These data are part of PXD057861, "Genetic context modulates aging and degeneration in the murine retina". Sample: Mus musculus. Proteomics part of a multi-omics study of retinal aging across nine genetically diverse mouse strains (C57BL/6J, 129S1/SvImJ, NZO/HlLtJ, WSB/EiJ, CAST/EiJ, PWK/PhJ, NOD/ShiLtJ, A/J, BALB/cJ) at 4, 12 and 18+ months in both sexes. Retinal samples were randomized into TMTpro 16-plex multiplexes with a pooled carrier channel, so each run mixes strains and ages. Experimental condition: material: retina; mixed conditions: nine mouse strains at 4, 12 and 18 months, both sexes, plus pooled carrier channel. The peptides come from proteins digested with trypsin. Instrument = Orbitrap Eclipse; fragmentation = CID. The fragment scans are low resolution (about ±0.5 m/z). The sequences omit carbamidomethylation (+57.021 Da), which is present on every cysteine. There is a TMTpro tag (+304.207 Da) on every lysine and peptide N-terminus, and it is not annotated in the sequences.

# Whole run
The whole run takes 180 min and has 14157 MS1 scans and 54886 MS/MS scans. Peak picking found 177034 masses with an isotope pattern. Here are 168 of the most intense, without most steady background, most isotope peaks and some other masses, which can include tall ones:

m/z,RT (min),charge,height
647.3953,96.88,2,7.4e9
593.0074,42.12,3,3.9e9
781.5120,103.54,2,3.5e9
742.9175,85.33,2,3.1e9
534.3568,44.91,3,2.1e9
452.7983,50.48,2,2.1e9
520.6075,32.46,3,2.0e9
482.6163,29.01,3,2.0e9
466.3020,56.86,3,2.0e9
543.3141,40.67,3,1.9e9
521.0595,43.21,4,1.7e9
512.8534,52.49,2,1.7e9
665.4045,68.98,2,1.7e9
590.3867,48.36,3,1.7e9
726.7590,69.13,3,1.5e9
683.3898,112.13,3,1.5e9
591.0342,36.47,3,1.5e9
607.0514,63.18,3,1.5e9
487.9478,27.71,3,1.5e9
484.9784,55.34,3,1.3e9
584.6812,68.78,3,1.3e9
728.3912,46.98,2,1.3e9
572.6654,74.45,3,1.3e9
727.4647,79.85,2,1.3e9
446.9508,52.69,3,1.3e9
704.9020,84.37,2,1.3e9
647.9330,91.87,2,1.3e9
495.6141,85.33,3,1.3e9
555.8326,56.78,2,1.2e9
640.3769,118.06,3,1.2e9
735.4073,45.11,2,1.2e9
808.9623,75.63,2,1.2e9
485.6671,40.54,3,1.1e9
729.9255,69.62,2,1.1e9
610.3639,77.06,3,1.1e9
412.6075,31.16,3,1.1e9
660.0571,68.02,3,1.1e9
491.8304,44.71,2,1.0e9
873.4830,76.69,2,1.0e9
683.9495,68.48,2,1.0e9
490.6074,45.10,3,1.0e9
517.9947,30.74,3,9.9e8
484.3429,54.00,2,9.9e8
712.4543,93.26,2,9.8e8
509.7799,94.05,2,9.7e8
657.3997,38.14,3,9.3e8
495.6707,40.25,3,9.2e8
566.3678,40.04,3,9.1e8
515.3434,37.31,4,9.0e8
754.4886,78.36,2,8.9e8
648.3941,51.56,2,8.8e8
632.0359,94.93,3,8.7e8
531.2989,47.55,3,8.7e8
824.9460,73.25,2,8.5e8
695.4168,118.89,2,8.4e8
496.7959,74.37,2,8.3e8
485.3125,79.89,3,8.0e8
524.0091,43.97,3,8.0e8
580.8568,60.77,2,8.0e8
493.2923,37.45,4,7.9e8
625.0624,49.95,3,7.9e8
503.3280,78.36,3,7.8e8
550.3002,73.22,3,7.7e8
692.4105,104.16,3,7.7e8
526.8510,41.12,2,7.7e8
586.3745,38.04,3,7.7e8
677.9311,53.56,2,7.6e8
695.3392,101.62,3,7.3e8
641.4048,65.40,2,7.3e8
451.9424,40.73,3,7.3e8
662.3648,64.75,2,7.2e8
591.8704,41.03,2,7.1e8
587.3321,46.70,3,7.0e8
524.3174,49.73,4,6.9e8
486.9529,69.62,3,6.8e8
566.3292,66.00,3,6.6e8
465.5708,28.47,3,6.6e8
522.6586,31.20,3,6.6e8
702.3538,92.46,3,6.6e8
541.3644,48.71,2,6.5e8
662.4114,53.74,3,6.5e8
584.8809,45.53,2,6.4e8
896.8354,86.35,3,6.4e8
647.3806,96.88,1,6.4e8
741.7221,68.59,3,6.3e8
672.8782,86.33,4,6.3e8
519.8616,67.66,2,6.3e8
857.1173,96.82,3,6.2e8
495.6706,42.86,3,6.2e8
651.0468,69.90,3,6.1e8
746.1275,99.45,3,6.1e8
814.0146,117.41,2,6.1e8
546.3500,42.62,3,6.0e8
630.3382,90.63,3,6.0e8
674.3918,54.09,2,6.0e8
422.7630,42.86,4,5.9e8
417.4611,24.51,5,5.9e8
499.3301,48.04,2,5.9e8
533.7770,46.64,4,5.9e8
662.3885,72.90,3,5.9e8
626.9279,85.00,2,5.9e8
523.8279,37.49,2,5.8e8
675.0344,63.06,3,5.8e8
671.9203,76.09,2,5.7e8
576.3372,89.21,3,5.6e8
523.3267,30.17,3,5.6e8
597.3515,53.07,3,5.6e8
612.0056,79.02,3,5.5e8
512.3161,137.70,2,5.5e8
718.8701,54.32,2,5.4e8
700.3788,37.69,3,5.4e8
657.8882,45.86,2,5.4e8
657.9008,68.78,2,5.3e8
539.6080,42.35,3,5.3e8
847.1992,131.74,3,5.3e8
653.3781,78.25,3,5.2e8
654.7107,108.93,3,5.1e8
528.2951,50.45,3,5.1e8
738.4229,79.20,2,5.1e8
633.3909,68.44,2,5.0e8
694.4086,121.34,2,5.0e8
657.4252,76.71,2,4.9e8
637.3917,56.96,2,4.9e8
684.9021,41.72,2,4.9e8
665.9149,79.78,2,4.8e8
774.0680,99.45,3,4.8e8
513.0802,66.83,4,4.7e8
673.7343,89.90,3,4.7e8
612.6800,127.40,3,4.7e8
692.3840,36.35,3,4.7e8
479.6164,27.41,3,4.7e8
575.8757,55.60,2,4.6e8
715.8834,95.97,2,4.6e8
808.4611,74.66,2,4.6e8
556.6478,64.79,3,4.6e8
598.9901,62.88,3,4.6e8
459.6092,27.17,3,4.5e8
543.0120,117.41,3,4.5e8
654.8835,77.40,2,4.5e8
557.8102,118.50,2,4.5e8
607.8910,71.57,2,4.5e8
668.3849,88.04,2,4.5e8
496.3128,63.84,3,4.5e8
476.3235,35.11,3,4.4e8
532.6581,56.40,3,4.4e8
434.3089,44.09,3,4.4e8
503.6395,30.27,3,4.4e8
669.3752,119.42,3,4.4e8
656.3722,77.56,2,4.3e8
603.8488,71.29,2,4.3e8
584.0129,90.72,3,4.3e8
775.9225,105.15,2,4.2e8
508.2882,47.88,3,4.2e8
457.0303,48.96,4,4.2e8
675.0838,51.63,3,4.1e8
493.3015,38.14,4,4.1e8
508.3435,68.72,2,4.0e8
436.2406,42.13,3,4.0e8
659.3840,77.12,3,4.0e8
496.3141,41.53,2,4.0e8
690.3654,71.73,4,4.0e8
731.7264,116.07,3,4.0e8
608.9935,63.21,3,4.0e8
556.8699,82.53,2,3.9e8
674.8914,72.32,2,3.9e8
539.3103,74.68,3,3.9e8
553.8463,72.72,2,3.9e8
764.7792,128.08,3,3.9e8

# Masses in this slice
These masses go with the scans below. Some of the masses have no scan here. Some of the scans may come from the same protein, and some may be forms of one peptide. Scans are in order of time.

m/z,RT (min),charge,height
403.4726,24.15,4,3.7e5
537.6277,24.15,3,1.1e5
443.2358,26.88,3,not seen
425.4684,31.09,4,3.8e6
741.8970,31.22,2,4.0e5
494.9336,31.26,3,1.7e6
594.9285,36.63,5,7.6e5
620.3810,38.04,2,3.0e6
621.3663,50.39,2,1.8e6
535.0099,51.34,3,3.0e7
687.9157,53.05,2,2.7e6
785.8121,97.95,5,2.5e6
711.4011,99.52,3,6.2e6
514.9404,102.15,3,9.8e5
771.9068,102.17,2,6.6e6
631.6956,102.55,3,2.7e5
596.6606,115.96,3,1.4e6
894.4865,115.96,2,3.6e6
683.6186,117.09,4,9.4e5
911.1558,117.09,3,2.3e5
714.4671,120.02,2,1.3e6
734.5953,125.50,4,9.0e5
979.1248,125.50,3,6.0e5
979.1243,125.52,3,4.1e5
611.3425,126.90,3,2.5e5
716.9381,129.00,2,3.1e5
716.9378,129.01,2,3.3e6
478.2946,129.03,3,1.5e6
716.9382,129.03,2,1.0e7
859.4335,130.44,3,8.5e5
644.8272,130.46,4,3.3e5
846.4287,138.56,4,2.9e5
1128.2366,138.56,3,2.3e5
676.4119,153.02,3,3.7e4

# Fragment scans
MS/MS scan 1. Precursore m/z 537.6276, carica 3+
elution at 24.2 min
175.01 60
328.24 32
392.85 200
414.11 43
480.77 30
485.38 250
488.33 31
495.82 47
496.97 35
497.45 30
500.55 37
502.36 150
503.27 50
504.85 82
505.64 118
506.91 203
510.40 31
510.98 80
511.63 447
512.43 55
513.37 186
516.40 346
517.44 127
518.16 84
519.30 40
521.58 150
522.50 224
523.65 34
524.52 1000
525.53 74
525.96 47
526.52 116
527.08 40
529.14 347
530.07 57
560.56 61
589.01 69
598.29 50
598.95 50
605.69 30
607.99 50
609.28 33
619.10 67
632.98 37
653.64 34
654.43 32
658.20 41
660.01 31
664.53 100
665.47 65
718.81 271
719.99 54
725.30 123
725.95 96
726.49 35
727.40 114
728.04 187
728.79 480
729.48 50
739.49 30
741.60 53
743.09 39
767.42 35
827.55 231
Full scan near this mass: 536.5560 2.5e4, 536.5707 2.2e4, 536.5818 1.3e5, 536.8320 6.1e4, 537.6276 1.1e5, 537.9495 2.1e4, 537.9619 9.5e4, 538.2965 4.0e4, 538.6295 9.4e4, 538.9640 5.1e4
Annotated peaks:
y1	175.01
y9	827.55
b4^2	392.85
b7^2	526.52
b12^2	718.81
y5-H2O	485.38
b4-NH3	767.42
Candidate sequences: {"GRHEPGLGGAAER": 0.98}
Source protein: Telomeric repeat-binding factor 2 (Terf2, O35144)

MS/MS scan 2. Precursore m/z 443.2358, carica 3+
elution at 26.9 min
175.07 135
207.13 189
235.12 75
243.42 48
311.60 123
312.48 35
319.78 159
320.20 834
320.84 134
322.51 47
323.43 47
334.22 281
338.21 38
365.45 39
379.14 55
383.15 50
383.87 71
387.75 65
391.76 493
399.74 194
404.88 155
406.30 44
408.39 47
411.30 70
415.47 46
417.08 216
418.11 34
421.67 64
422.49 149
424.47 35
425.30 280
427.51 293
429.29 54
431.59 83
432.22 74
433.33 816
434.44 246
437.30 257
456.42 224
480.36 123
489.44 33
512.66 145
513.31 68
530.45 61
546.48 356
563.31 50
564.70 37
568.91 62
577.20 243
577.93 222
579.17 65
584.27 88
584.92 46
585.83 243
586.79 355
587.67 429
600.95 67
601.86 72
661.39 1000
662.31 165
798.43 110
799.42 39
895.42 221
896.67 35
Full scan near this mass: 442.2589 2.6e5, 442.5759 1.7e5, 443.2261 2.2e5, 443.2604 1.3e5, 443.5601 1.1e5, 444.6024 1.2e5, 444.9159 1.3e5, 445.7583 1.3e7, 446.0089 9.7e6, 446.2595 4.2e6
Annotated peaks:
y1	175.07
y3	417.08
y4	546.48
y5	661.39
y6	798.43
y6^2	399.74
y7	895.42
b1	433.33
b2	530.45
b3^2	334.22
b4^2	391.76
b5^2	456.42
b7^2	577.20
prec-H2O^3	437.30
y3 13C	418.11
b1 13C	434.44
y5 13C	662.31
y6 13C	799.42
Candidate sequences: {"QPHDELER": 0.99}
Source protein: Endosomal/lysosomal proton channel TMEM175 (Tmem175, Q9CXY1)

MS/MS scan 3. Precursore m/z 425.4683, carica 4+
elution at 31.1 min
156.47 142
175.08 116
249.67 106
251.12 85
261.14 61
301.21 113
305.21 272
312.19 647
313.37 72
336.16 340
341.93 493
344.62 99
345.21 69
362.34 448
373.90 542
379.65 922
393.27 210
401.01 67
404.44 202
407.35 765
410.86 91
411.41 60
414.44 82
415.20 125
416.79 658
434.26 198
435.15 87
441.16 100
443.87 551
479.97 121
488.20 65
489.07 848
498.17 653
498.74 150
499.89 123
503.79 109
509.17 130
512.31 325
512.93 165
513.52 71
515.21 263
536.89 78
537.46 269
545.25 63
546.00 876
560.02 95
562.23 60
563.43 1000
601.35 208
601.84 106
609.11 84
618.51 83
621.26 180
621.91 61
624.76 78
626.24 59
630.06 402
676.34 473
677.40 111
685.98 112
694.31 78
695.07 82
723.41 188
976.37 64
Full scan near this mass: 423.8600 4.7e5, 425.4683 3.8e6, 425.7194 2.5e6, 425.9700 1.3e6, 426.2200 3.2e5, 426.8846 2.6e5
Annotated peaks:
y1	175.08
y2	312.19
y3	441.16
y4	498.17
y4^2	249.67
y5	626.24
y6	723.41
y6^2	362.34
y7^2	443.87
y8^2	512.31
y8^3	341.93
y9^3	379.65
b1	434.26
b2	563.43
b3	676.34
b4^2	407.35
b5	976.37
b5^2	489.07
b6^2	537.46
b7^2	601.35
b8^2	630.06
b9^2	694.31
b10^3	509.17
b2-H2O	545.25
b5-H2O^2	479.97
b3 13C	677.40
Candidate sequences: {"EELHYPQGEHR": 0.99}
Source protein: Reticulocalbin-2 (Rcn2, Q8BP92)

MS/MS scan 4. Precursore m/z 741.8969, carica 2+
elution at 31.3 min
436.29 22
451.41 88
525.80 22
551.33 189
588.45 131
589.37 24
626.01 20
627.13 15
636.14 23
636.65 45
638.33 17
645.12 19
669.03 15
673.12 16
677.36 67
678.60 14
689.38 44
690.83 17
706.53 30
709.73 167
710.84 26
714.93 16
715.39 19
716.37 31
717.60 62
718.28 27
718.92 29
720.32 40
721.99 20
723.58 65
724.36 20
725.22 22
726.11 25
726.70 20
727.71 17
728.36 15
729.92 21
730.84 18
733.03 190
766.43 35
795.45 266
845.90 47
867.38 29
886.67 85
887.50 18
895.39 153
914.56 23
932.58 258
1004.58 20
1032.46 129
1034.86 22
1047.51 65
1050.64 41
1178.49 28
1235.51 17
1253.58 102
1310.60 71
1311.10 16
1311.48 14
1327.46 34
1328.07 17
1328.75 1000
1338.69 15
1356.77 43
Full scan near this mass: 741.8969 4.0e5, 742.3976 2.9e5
Annotated peaks:
y1	451.41
y2	588.45
y3	717.60
y5	932.58
y6	1047.51
b1	436.29
b2	551.33
b4	766.43
b5	895.39
b6	1032.46
y5-H2O	914.56
a5	867.38
a6	1004.58
prec-H2O^2	733.03
y2 13C	589.37
Candidate sequences: {"MDSQEHK": 0.99}
Source protein: Beta-crystallin B1 (Crybb1, Q9WVJ5)

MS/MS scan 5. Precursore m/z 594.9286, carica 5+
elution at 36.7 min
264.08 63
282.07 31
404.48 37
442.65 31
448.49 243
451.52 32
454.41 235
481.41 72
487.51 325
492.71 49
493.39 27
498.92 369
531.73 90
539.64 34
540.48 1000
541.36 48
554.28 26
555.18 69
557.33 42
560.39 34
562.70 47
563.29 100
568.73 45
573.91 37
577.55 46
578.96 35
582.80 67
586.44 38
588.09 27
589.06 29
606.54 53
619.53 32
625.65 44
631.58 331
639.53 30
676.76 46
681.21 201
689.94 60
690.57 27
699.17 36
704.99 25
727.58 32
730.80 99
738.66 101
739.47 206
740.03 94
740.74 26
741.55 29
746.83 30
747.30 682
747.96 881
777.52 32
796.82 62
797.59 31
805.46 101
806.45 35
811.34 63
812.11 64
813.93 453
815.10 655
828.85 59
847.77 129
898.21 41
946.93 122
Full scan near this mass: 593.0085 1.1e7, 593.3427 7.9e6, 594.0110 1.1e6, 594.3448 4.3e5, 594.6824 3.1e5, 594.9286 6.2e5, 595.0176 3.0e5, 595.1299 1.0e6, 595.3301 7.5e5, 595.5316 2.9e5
Annotated peaks:
y13^2	747.30
y13^3	498.92
y15^2	847.77
y17^2	946.93
y17^3	631.58
b5^2	540.48
b9^2	739.47
Candidate sequences: {"VADGKPTTVPANPHGELHTHQR": 0.95}
Source protein: Sterile alpha motif domain-containing protein 7 (Samd7, Q8C8Y5)

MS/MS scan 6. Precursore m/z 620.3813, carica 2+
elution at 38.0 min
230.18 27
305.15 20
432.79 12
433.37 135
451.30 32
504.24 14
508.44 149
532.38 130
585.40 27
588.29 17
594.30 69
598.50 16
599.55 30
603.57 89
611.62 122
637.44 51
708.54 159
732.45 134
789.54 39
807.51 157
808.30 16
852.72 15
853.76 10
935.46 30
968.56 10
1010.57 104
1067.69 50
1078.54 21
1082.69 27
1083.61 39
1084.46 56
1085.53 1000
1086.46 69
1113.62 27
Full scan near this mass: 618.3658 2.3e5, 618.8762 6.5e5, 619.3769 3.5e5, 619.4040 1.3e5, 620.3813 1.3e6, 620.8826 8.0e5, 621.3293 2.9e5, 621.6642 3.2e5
Annotated peaks:
y1	451.30
y2	508.44
y3	637.44
y4	708.54
b3	532.38
b4	603.57
b5	732.45
b6	789.54
y1-H2O	433.37
b4-H2O	585.40
prec-H2O^2	611.62
Candidate sequences: {"VAGAEGK": 0.50, "another sequence or form": 0.50}
Source protein: Dynein axonemal heavy chain 8 (Dnah8, Q91XQ0), if the peptide is right

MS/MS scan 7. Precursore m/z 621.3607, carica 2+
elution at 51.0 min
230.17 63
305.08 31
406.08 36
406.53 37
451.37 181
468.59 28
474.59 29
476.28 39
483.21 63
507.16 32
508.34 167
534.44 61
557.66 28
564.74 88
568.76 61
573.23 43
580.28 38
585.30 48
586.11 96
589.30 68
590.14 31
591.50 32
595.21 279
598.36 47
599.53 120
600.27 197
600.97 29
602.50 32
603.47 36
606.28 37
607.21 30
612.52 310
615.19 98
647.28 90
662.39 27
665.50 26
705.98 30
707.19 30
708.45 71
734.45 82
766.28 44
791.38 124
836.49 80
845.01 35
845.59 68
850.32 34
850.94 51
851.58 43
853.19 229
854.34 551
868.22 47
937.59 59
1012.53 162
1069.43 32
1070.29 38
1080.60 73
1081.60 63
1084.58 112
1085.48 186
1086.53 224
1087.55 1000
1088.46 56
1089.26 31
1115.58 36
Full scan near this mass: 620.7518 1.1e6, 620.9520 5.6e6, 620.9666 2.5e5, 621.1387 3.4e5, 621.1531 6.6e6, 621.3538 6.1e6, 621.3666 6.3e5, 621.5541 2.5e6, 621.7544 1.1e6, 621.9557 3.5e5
Annotated peaks: -
Candidate sequences: unknown

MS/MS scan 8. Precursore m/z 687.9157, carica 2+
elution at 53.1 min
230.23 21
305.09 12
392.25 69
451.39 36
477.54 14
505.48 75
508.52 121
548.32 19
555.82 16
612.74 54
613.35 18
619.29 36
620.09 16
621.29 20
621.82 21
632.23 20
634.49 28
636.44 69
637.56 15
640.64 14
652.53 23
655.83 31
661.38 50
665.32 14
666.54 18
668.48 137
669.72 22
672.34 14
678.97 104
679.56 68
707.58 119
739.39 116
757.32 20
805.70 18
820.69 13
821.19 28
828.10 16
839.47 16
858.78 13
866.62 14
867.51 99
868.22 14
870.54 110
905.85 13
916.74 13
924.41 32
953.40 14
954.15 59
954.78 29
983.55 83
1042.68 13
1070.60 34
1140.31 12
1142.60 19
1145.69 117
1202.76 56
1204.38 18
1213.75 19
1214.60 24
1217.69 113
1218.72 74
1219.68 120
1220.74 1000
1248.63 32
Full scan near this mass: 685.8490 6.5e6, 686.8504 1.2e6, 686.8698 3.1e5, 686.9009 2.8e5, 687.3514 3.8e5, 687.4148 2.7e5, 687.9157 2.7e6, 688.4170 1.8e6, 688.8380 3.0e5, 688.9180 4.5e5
Annotated peaks:
y1	451.39
y2	508.52
y3	636.44
y4	707.58
y5	870.54
y6	983.55
b1	392.25
b2	505.48
b3	668.48
b4	739.39
b5	867.51
b6	924.41
y3-NH3	619.29
prec-H2O^2	678.97
y3-NH3 13C	620.09
y3 13C	637.56
Candidate sequences: {"SLYAQGK": 0.99}
Source protein: Large ribosomal subunit protein eL42 (Rpl36a, P83882)

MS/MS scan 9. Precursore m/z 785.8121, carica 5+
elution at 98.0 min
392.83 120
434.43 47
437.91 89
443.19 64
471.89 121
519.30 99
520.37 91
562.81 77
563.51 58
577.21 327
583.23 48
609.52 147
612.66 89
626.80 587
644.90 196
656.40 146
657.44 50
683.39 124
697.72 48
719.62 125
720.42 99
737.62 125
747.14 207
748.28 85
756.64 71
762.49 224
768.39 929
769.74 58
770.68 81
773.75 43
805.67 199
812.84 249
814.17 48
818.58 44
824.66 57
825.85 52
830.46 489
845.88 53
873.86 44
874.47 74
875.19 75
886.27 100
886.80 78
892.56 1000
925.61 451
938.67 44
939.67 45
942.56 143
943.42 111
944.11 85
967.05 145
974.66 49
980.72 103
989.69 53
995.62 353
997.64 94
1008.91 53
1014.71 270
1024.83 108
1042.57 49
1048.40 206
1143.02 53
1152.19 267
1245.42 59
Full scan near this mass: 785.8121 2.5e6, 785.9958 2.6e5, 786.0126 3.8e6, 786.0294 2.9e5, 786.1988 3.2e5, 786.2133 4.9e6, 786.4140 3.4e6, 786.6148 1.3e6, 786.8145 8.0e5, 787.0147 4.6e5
Annotated peaks:
y3	609.52
y4	737.62
y5	874.47
y5^2	437.91
y15^3	683.39
y18^3	768.39
y20^3	830.46
y21^3	892.56
y24^3	995.62
b2	519.30
b3	656.40
b4^2	392.83
b6	942.56
b6^2	471.89
b8^2	577.21
b9^2	626.80
b12^2	812.84
b16^2	997.64
b10^2 or y4-H2O	719.62
y22^3 or b6-NH3	925.61
b3 13C	657.44
Candidate sequences: {"VDHQTGPIVWGEPGTN(+0.98)GQHAFYQLIHQGTK": 0.80, "VDHQTGPIVWGEPGTNGQ(+0.98)HAFYQLIHQGTK": 0.10}
These differ only in where the modification sits.
Source protein: Glucose-6-phosphate isomerase (Gpi, P06745)

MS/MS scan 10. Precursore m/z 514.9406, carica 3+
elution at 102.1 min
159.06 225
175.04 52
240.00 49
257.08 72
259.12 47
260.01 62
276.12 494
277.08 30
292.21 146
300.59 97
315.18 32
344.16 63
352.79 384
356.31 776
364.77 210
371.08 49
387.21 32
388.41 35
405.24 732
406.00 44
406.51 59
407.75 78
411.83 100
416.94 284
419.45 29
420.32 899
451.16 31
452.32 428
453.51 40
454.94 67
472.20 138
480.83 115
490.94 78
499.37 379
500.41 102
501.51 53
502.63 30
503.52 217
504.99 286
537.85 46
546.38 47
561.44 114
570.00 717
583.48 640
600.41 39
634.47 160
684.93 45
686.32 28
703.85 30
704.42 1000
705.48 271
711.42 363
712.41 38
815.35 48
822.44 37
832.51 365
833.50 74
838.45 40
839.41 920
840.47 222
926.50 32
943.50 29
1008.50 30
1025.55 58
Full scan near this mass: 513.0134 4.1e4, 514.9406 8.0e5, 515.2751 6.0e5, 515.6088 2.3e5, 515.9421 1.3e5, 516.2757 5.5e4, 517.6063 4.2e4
Annotated peaks:
y2	276.12
y3	405.24
y5	704.42
y5^2	352.79
y6	832.51
y6^2	416.94
y7^2	480.83
y8^2	546.38
b1	452.32
b2	583.48
b2^2	292.21
b3	711.42
b3^2	356.31
b4	839.41
b4^2	420.32
b5	1025.55
b6^2	570.00
b7^2	634.47
b8^2	684.93
y3-H2O	387.21
y7-NH3	943.50
b4-NH3	822.44
b5-NH3	1008.50
y7-NH3^2 or y7-H2O^2	472.20
imm W	159.06
b1 13C	453.51
y5 13C	705.48
b3 13C	712.41
y6 13C	833.50
b4 13C	840.47
Candidate sequences: {"FMQQWLETR": 0.99}
Source protein: Acylphosphatase-1 (Acyp1, P56376)

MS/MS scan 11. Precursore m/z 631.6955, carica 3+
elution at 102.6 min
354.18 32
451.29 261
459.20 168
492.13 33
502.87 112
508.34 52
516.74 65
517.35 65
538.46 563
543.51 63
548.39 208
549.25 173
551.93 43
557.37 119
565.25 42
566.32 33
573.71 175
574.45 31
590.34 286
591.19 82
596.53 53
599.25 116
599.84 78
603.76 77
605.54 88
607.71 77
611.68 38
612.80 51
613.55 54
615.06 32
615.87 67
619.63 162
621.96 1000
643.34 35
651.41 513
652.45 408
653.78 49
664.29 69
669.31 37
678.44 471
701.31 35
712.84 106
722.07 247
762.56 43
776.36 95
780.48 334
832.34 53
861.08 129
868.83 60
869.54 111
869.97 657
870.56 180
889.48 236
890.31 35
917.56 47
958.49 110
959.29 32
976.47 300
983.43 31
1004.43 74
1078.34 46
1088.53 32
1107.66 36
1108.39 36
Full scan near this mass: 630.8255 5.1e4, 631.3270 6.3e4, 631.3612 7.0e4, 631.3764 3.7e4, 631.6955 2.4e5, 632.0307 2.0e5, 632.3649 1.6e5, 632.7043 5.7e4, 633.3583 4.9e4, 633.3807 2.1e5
Annotated peaks:
y1	451.29
y2	538.46
y3	651.41
y4	780.48
y5	917.56
y5^2	459.20
y6^2	502.87
b3	590.34
b4	776.36
b5	889.48
b6	976.47
b7^2	557.37
b8^2	621.96
b9^2	678.44
b10^2	722.07
b6-H2O	958.49
b7-H2O^2	548.39
b10-H2O^2	712.84
b3 13C	591.19
b5 13C	890.31
Candidate sequences: {"GLDWLSHELSK": 0.99}
Source protein: ADP-ribosylation factor 5 (Arf5, P84084)

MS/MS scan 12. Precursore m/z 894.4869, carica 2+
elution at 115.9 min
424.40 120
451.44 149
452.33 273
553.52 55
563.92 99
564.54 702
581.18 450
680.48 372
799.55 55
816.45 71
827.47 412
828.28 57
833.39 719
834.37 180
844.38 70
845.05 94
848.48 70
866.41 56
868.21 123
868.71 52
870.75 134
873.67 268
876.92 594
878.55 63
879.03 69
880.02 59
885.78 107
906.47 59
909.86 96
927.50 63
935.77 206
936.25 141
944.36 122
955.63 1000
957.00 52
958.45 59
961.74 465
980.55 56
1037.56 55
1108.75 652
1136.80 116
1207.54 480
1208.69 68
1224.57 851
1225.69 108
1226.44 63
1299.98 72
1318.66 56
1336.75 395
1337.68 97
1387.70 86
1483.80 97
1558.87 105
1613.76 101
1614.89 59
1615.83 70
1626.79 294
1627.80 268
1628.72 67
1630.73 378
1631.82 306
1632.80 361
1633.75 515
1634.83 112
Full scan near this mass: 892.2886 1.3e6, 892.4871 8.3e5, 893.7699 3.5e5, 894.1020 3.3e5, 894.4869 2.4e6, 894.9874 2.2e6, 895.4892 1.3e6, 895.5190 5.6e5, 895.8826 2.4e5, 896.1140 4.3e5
Annotated peaks:
y4	564.54
y7	833.39
y8	961.74
y9	1108.75
y10	1207.54
y11	1336.75
b1	452.33
b2	581.18
b3	680.48
b4	827.47
b5	955.63
b8	1224.57
b9	1387.70
b11	1613.76
y7-NH3	816.45
y11-H2O	1318.66
b10-NH3	1483.80
a1	424.40
a2	553.52
a4	799.55
a5	927.50
prec-H2O^2	885.78
b4 13C	828.28
y7 13C	834.37
y10 13C	1208.69
b8 13C	1225.69
y11 13C	1337.68
b11 13C	1614.89
Candidate sequences: {"FEVFQPGDYIIR": 0.99}
Source protein: Potassium/sodium hyperpolarization-activated cyclic nucleotide-gated channel 1 (Hcn1, O88704) (or a close relative)

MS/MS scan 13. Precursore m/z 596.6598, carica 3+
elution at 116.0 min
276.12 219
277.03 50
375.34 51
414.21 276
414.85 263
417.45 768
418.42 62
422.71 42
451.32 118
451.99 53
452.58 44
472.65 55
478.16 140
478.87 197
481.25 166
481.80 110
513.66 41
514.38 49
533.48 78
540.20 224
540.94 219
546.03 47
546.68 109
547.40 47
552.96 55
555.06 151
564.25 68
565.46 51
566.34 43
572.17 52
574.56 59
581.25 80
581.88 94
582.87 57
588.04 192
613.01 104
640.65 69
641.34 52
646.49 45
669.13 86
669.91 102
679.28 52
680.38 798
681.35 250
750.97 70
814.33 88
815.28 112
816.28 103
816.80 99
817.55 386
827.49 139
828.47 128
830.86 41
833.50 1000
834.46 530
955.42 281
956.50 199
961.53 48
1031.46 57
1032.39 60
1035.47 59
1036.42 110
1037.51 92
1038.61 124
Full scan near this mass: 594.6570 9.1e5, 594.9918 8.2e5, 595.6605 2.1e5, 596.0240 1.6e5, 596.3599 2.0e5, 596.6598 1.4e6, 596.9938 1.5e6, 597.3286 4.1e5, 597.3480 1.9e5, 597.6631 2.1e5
The same neutral mass as scan 12, in a different charge state and at about the same time. Recurring here: scan 12's b2, b3, b4, b5, y7 and y8.
Annotated peaks:
y5	679.28
y7	833.50
y7^2	417.45
y8	961.53
y8^2	481.25
y9^2	555.06
y11^2	669.13
b2	581.25
b3	680.38
b4	827.49
b5	955.42
b8^2	613.01
b10^2	750.97
b3 13C	681.35
y7 13C	834.46
b5 13C	956.50
Candidate sequences: {"FEVFQPGDYIIR": 0.99}
Source protein: Potassium/sodium hyperpolarization-activated cyclic nucleotide-gated channel 1 (Hcn1, O88704) (or a close relative)

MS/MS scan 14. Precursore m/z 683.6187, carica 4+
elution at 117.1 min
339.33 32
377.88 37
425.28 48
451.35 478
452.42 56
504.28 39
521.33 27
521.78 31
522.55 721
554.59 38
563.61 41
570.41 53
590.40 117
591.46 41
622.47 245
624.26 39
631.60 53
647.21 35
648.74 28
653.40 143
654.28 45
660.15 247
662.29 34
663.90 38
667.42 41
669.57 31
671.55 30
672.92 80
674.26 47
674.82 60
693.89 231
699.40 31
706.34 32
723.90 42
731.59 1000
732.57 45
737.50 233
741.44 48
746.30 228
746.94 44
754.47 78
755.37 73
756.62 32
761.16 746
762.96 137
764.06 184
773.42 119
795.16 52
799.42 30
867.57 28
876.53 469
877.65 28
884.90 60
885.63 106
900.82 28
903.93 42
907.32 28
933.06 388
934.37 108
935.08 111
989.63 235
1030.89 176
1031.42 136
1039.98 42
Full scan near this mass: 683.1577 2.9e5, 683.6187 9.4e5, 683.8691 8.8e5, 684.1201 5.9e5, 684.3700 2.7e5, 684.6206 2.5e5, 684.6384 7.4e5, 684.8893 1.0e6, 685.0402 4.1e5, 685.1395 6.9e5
Annotated peaks:
y1	451.35
y2	522.55
y3	653.40
y4	754.47
y5	867.57
y17^3	761.16
b10^2	746.30
b12^2	876.53
b13^2	933.06
b14^2	989.63
b10-H2O^2 or y4-NH3	737.50
y3 13C	654.28
Candidate sequences: {"FLESHLDDTEPYLLTMAK": 0.99}
Source protein: Telomeric repeat-binding factor 2 (Terf2, O35144)

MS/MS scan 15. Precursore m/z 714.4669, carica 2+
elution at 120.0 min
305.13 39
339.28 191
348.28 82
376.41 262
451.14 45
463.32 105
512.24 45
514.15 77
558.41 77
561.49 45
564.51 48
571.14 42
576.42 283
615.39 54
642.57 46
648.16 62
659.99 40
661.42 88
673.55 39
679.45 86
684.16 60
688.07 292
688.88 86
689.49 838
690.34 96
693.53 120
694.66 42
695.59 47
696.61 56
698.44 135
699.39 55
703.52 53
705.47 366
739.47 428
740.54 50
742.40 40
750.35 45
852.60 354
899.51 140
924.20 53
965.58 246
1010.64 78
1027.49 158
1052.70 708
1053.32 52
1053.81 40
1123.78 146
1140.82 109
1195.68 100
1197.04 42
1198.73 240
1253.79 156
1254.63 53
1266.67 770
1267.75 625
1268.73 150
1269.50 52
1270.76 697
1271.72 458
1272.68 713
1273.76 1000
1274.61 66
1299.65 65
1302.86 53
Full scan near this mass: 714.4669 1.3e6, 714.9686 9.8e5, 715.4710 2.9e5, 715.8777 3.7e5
Annotated peaks:
y5	642.57
y6	739.47
y7	852.60
y8	965.58
y9	1052.70
b1	376.41
b2	463.32
b3	576.42
b4	689.49
b6	899.51
b8	1140.82
b9	1253.79
y4-NH3	512.24
b3-H2O	558.41
b7-NH3	1010.64
b8-NH3	1123.78
a1	348.28
a4	661.42
prec-H2O^2	705.47
b4 13C	690.34
y6 13C	740.54
b9 13C	1254.63
Candidate sequences: {"ASLLPLQLLR": 0.99}
Source protein: Ankyrin repeat domain-containing protein 33B (Ankrd33b, Q3U0L2)

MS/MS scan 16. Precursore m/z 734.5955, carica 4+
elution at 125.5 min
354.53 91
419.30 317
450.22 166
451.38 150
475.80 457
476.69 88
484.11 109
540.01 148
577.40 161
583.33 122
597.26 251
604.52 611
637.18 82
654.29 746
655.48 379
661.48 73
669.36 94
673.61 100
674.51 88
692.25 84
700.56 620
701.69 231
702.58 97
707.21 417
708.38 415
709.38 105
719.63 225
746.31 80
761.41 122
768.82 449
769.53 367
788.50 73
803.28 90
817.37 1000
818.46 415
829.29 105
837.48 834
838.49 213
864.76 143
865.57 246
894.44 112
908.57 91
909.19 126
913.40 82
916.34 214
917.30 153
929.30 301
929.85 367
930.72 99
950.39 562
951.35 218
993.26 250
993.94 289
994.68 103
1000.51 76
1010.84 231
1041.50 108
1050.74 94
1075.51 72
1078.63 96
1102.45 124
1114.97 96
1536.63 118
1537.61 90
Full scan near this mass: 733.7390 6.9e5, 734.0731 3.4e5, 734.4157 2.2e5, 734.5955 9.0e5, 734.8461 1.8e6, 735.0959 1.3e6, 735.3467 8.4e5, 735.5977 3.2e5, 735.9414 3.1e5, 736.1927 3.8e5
Annotated peaks:
y3	450.22
y4	597.26
y5	654.29
y6	817.37
y7	916.34
y8	1102.45
y11^2	700.56
y14^2	864.76
y15^2	929.85
y18^2	1114.97
b3	577.40
b5	837.48
b5^2	419.30
b6	950.39
b6^2	475.80
b7	1078.63
b8^2	604.52
b11	1536.63
b11^2	768.82
b15^2	1010.84
y5-NH3	637.18
b14-H2O^2	908.57
y5 13C	655.48
y6 13C	818.46
b5 13C	838.49
y7 13C	917.30
b6 13C	951.35
b11 13C	1537.61
Candidate sequences: {"GNTMEIQEDDVPSLWVYGFCDR": 0.99}
Source protein: Beta-crystallin B1 (Crybb1, Q9WVJ5)

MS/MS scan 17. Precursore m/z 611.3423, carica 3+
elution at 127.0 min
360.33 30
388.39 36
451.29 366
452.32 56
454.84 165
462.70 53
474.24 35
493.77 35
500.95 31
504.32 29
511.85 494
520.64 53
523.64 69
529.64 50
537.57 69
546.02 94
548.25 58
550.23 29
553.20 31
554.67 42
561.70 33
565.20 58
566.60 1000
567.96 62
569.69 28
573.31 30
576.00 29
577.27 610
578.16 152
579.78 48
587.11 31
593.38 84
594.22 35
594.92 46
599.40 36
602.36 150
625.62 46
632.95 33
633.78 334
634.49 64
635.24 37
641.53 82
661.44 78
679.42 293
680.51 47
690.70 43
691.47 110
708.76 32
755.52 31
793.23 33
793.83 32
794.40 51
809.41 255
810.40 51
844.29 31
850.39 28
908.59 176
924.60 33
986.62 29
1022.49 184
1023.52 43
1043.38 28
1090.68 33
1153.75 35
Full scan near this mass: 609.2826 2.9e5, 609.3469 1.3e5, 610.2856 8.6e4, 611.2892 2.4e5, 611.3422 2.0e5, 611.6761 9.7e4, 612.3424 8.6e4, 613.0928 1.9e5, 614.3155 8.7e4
Annotated peaks:
y1	451.29
y3	679.42
y5	924.60
b4	809.41
b5	908.59
b5^2	454.84
b6	1022.49
b6^2	511.85
b7^2	577.27
b9^2	691.47
y3-H2O	661.44
b8^2 or y8^2	633.78
y3 13C	680.51
Candidate sequences: {"FDEIVNMLDK": 0.99}
Source protein: Ephrin type-A receptor 5 (Epha5, Q60629)

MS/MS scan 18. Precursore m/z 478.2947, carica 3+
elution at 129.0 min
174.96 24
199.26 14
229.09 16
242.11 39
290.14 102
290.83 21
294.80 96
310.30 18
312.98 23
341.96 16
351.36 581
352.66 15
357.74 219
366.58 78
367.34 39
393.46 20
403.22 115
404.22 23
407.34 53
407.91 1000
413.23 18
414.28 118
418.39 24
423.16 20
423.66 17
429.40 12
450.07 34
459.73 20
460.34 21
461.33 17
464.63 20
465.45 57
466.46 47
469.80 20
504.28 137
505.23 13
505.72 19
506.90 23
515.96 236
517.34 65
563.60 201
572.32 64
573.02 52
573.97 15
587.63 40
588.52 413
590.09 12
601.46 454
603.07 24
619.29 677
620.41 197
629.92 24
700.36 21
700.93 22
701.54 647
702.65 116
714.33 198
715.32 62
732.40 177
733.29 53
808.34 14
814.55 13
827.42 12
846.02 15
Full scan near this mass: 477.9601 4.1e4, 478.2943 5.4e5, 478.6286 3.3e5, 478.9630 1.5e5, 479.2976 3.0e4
Annotated peaks:
y2	290.14
y3	403.22
y4	504.28
y5	619.29
y6	732.40
b1	418.39
b2	517.34
b3	588.52
b3^2	294.80
b4	701.54
b4^2	351.36
b5	814.55
b5^2	407.91
b6^2	465.45
b7^2	515.96
b8^2	572.32
b9^2	629.92
y6-H2O	714.33
y6-H2O^2	357.74
y7-H2O^2	414.28
b7-H2O^2	506.90
b8-H2O^2	563.60
y3 13C	404.22
y4 13C	505.23
y5 13C	620.41
b4 13C	702.65
y6 13C	733.29
Candidate sequences: {"LVALLDTLDR": 0.99}
Source protein: Serine/threonine-protein phosphatase 2A activator (Ptpa, P58389)

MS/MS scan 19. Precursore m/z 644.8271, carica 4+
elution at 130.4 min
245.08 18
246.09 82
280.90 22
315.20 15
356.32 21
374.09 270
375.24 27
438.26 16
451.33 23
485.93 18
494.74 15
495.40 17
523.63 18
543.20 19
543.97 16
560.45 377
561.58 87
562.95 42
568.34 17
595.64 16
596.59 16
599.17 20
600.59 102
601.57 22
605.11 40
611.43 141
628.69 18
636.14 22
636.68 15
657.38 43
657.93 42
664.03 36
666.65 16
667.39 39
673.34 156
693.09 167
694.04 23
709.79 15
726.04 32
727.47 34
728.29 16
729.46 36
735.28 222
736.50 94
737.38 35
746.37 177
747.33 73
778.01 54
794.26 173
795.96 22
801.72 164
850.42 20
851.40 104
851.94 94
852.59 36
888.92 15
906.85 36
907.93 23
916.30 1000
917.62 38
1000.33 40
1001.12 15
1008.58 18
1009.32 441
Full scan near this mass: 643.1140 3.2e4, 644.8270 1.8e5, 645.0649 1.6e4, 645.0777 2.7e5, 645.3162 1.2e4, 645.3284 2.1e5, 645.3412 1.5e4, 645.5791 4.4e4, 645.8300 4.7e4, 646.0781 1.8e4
Annotated peaks:
y2	246.09
y3	374.09
y4	560.45
y5	746.37
b8^2	600.59
b9^2	657.38
b10^2	693.09
b12^2	794.26
b13^2	851.40
b14^2	916.30
b15^2	1009.32
b11-H2O^2	727.47
y3 13C	375.24
y4 13C	561.58
y5 13C	747.33
Candidate sequences: {"FGDILHVINASDDEWWQAR": 0.99}
Source protein: Disks large homolog 1 (Dlg1, Q811D0)

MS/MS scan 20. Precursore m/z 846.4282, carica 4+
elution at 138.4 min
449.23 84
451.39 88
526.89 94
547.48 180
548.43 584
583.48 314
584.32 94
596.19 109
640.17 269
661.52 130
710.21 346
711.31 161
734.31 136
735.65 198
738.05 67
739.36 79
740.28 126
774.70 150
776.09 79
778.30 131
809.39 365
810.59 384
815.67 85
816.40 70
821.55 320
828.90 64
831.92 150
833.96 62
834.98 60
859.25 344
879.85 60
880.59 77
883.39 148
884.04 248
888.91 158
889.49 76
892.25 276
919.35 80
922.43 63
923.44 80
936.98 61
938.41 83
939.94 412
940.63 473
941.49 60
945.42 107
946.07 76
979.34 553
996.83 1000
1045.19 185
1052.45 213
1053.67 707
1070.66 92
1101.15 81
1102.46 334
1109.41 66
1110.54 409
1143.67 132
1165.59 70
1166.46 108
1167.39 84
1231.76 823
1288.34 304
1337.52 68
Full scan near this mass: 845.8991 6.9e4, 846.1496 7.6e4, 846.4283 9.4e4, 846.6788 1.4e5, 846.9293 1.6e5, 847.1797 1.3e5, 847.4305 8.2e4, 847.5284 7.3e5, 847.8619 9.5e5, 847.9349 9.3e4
Annotated peaks:
y3	449.23
y4	596.19
y5	710.21
y7	922.43
y14^2	888.91
y15^2	945.42
y18^2	1109.41
y18^3	740.28
b5	938.41
b6	1052.45
b7	1165.59
b13^2	919.35
b16^2	1102.46
y6 or b4	809.39
b17^2 or y19^2	1166.46
y5 13C	711.31
Candidate sequences: {"IFDEENILSELNDPLREEIVNFNCR": 0.99}
Source protein: Potassium/sodium hyperpolarization-activated cyclic nucleotide-gated channel 1 (Hcn1, O88704)

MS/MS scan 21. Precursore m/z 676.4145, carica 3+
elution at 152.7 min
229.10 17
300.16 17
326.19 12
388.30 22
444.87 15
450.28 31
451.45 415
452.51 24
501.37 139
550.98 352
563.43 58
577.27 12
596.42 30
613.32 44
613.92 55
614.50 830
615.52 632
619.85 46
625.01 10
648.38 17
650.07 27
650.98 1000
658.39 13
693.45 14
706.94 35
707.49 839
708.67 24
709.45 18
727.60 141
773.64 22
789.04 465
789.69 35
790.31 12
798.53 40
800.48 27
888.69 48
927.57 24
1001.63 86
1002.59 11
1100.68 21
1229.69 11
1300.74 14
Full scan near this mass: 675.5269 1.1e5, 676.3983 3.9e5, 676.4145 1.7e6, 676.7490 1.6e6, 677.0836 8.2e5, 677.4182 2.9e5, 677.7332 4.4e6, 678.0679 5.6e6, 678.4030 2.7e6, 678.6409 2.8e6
Annotated peaks:
y1	451.45
y2	614.50
y3	727.60
y4	798.53
y5	927.57
b4	773.64
b5	888.69
b6	1001.63
b6^2	501.37
b7	1100.68
b7^2	550.98
b9	1300.74
b9^2	650.98
b10^2	707.49
b11^2	789.04
y2-H2O	596.42
y1 13C	452.51
b6 13C	1002.59
Candidate sequences: {"LELLDIVEAIYK": 0.99}
Source protein: Guanylyl cyclase-activating protein 2 (Guca1b, Q8VBV8)

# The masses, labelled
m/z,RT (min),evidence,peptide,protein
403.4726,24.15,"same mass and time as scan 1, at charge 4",GRHEPGLGGAAER,Terf2
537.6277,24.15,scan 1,GRHEPGLGGAAER,Terf2
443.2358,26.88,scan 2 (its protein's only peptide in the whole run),QPHDELER,Tmem175 (rests on one peptide)
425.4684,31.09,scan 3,EELHYPQGEHR,Rcn2
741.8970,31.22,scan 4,MDSQEHK,Crybb1
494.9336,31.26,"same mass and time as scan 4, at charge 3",MDSQEHK,Crybb1
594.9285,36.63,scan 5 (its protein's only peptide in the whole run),VADGKPTTVPANPHGELHTHQR,Samd7 (rests on one peptide)
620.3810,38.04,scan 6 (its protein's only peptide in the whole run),VAGAEGK (uncertain),"Dnah8, if the peptide is right (rests on one peptide)"
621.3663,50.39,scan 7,unknown,-
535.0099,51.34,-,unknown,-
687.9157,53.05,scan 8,SLYAQGK,Rpl36a
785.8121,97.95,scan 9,VDHQTGPIVWGEPGTN(+0.98)GQHAFYQLIHQGTK (site uncertain),Gpi
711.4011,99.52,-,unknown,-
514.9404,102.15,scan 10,FMQQWLETR,Acyp1
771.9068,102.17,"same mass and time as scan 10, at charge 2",FMQQWLETR,Acyp1
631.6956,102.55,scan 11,GLDWLSHELSK,Arf5
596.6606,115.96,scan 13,FEVFQPGDYIIR,Hcn1 (or a close relative)
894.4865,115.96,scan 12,FEVFQPGDYIIR,Hcn1 (or a close relative)
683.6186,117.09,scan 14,FLESHLDDTEPYLLTMAK,Terf2
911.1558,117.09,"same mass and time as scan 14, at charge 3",FLESHLDDTEPYLLTMAK,Terf2
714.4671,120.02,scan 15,ASLLPLQLLR,Ankrd33b
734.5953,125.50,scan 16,GNTMEIQEDDVPSLWVYGFCDR,Crybb1
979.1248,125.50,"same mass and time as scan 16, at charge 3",GNTMEIQEDDVPSLWVYGFCDR,Crybb1
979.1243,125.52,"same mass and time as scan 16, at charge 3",GNTMEIQEDDVPSLWVYGFCDR,Crybb1
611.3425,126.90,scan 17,FDEIVNMLDK,Epha5
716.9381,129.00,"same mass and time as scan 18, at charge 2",LVALLDTLDR,Ptpa
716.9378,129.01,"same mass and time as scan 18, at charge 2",LVALLDTLDR,Ptpa
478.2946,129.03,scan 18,LVALLDTLDR,Ptpa
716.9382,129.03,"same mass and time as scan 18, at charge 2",LVALLDTLDR,Ptpa
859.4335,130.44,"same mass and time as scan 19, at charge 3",FGDILHVINASDDEWWQAR,Dlg1
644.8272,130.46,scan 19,FGDILHVINASDDEWWQAR,Dlg1
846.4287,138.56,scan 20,IFDEENILSELNDPLREEIVNFNCR,Hcn1
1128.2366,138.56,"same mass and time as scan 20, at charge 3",IFDEENILSELNDPLREEIVNFNCR,Hcn1
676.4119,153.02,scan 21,LELLDIVEAIYK,Guca1b

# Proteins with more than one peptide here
- Scans 1 and 14: 2 peptides of Telomeric repeat-binding factor 2 (Terf2, O35144). These scans cover residues 74-86 and 269-286 of its 541 residues.
- Scans 4 and 16: 2 peptides of Beta-crystallin B1 (Crybb1, Q9WVJ5). These scans cover residues 142-148 and 159-180 of its 250 residues.
- Scans 12, 13 and 20: 2 peptides of Potassium/sodium hyperpolarization-activated cyclic nucleotide-gated channel 1 (Hcn1, O88704). These scans cover residues 432-456 and 482-493 of its 910 residues. 1 of the peptides could also come from a close relative.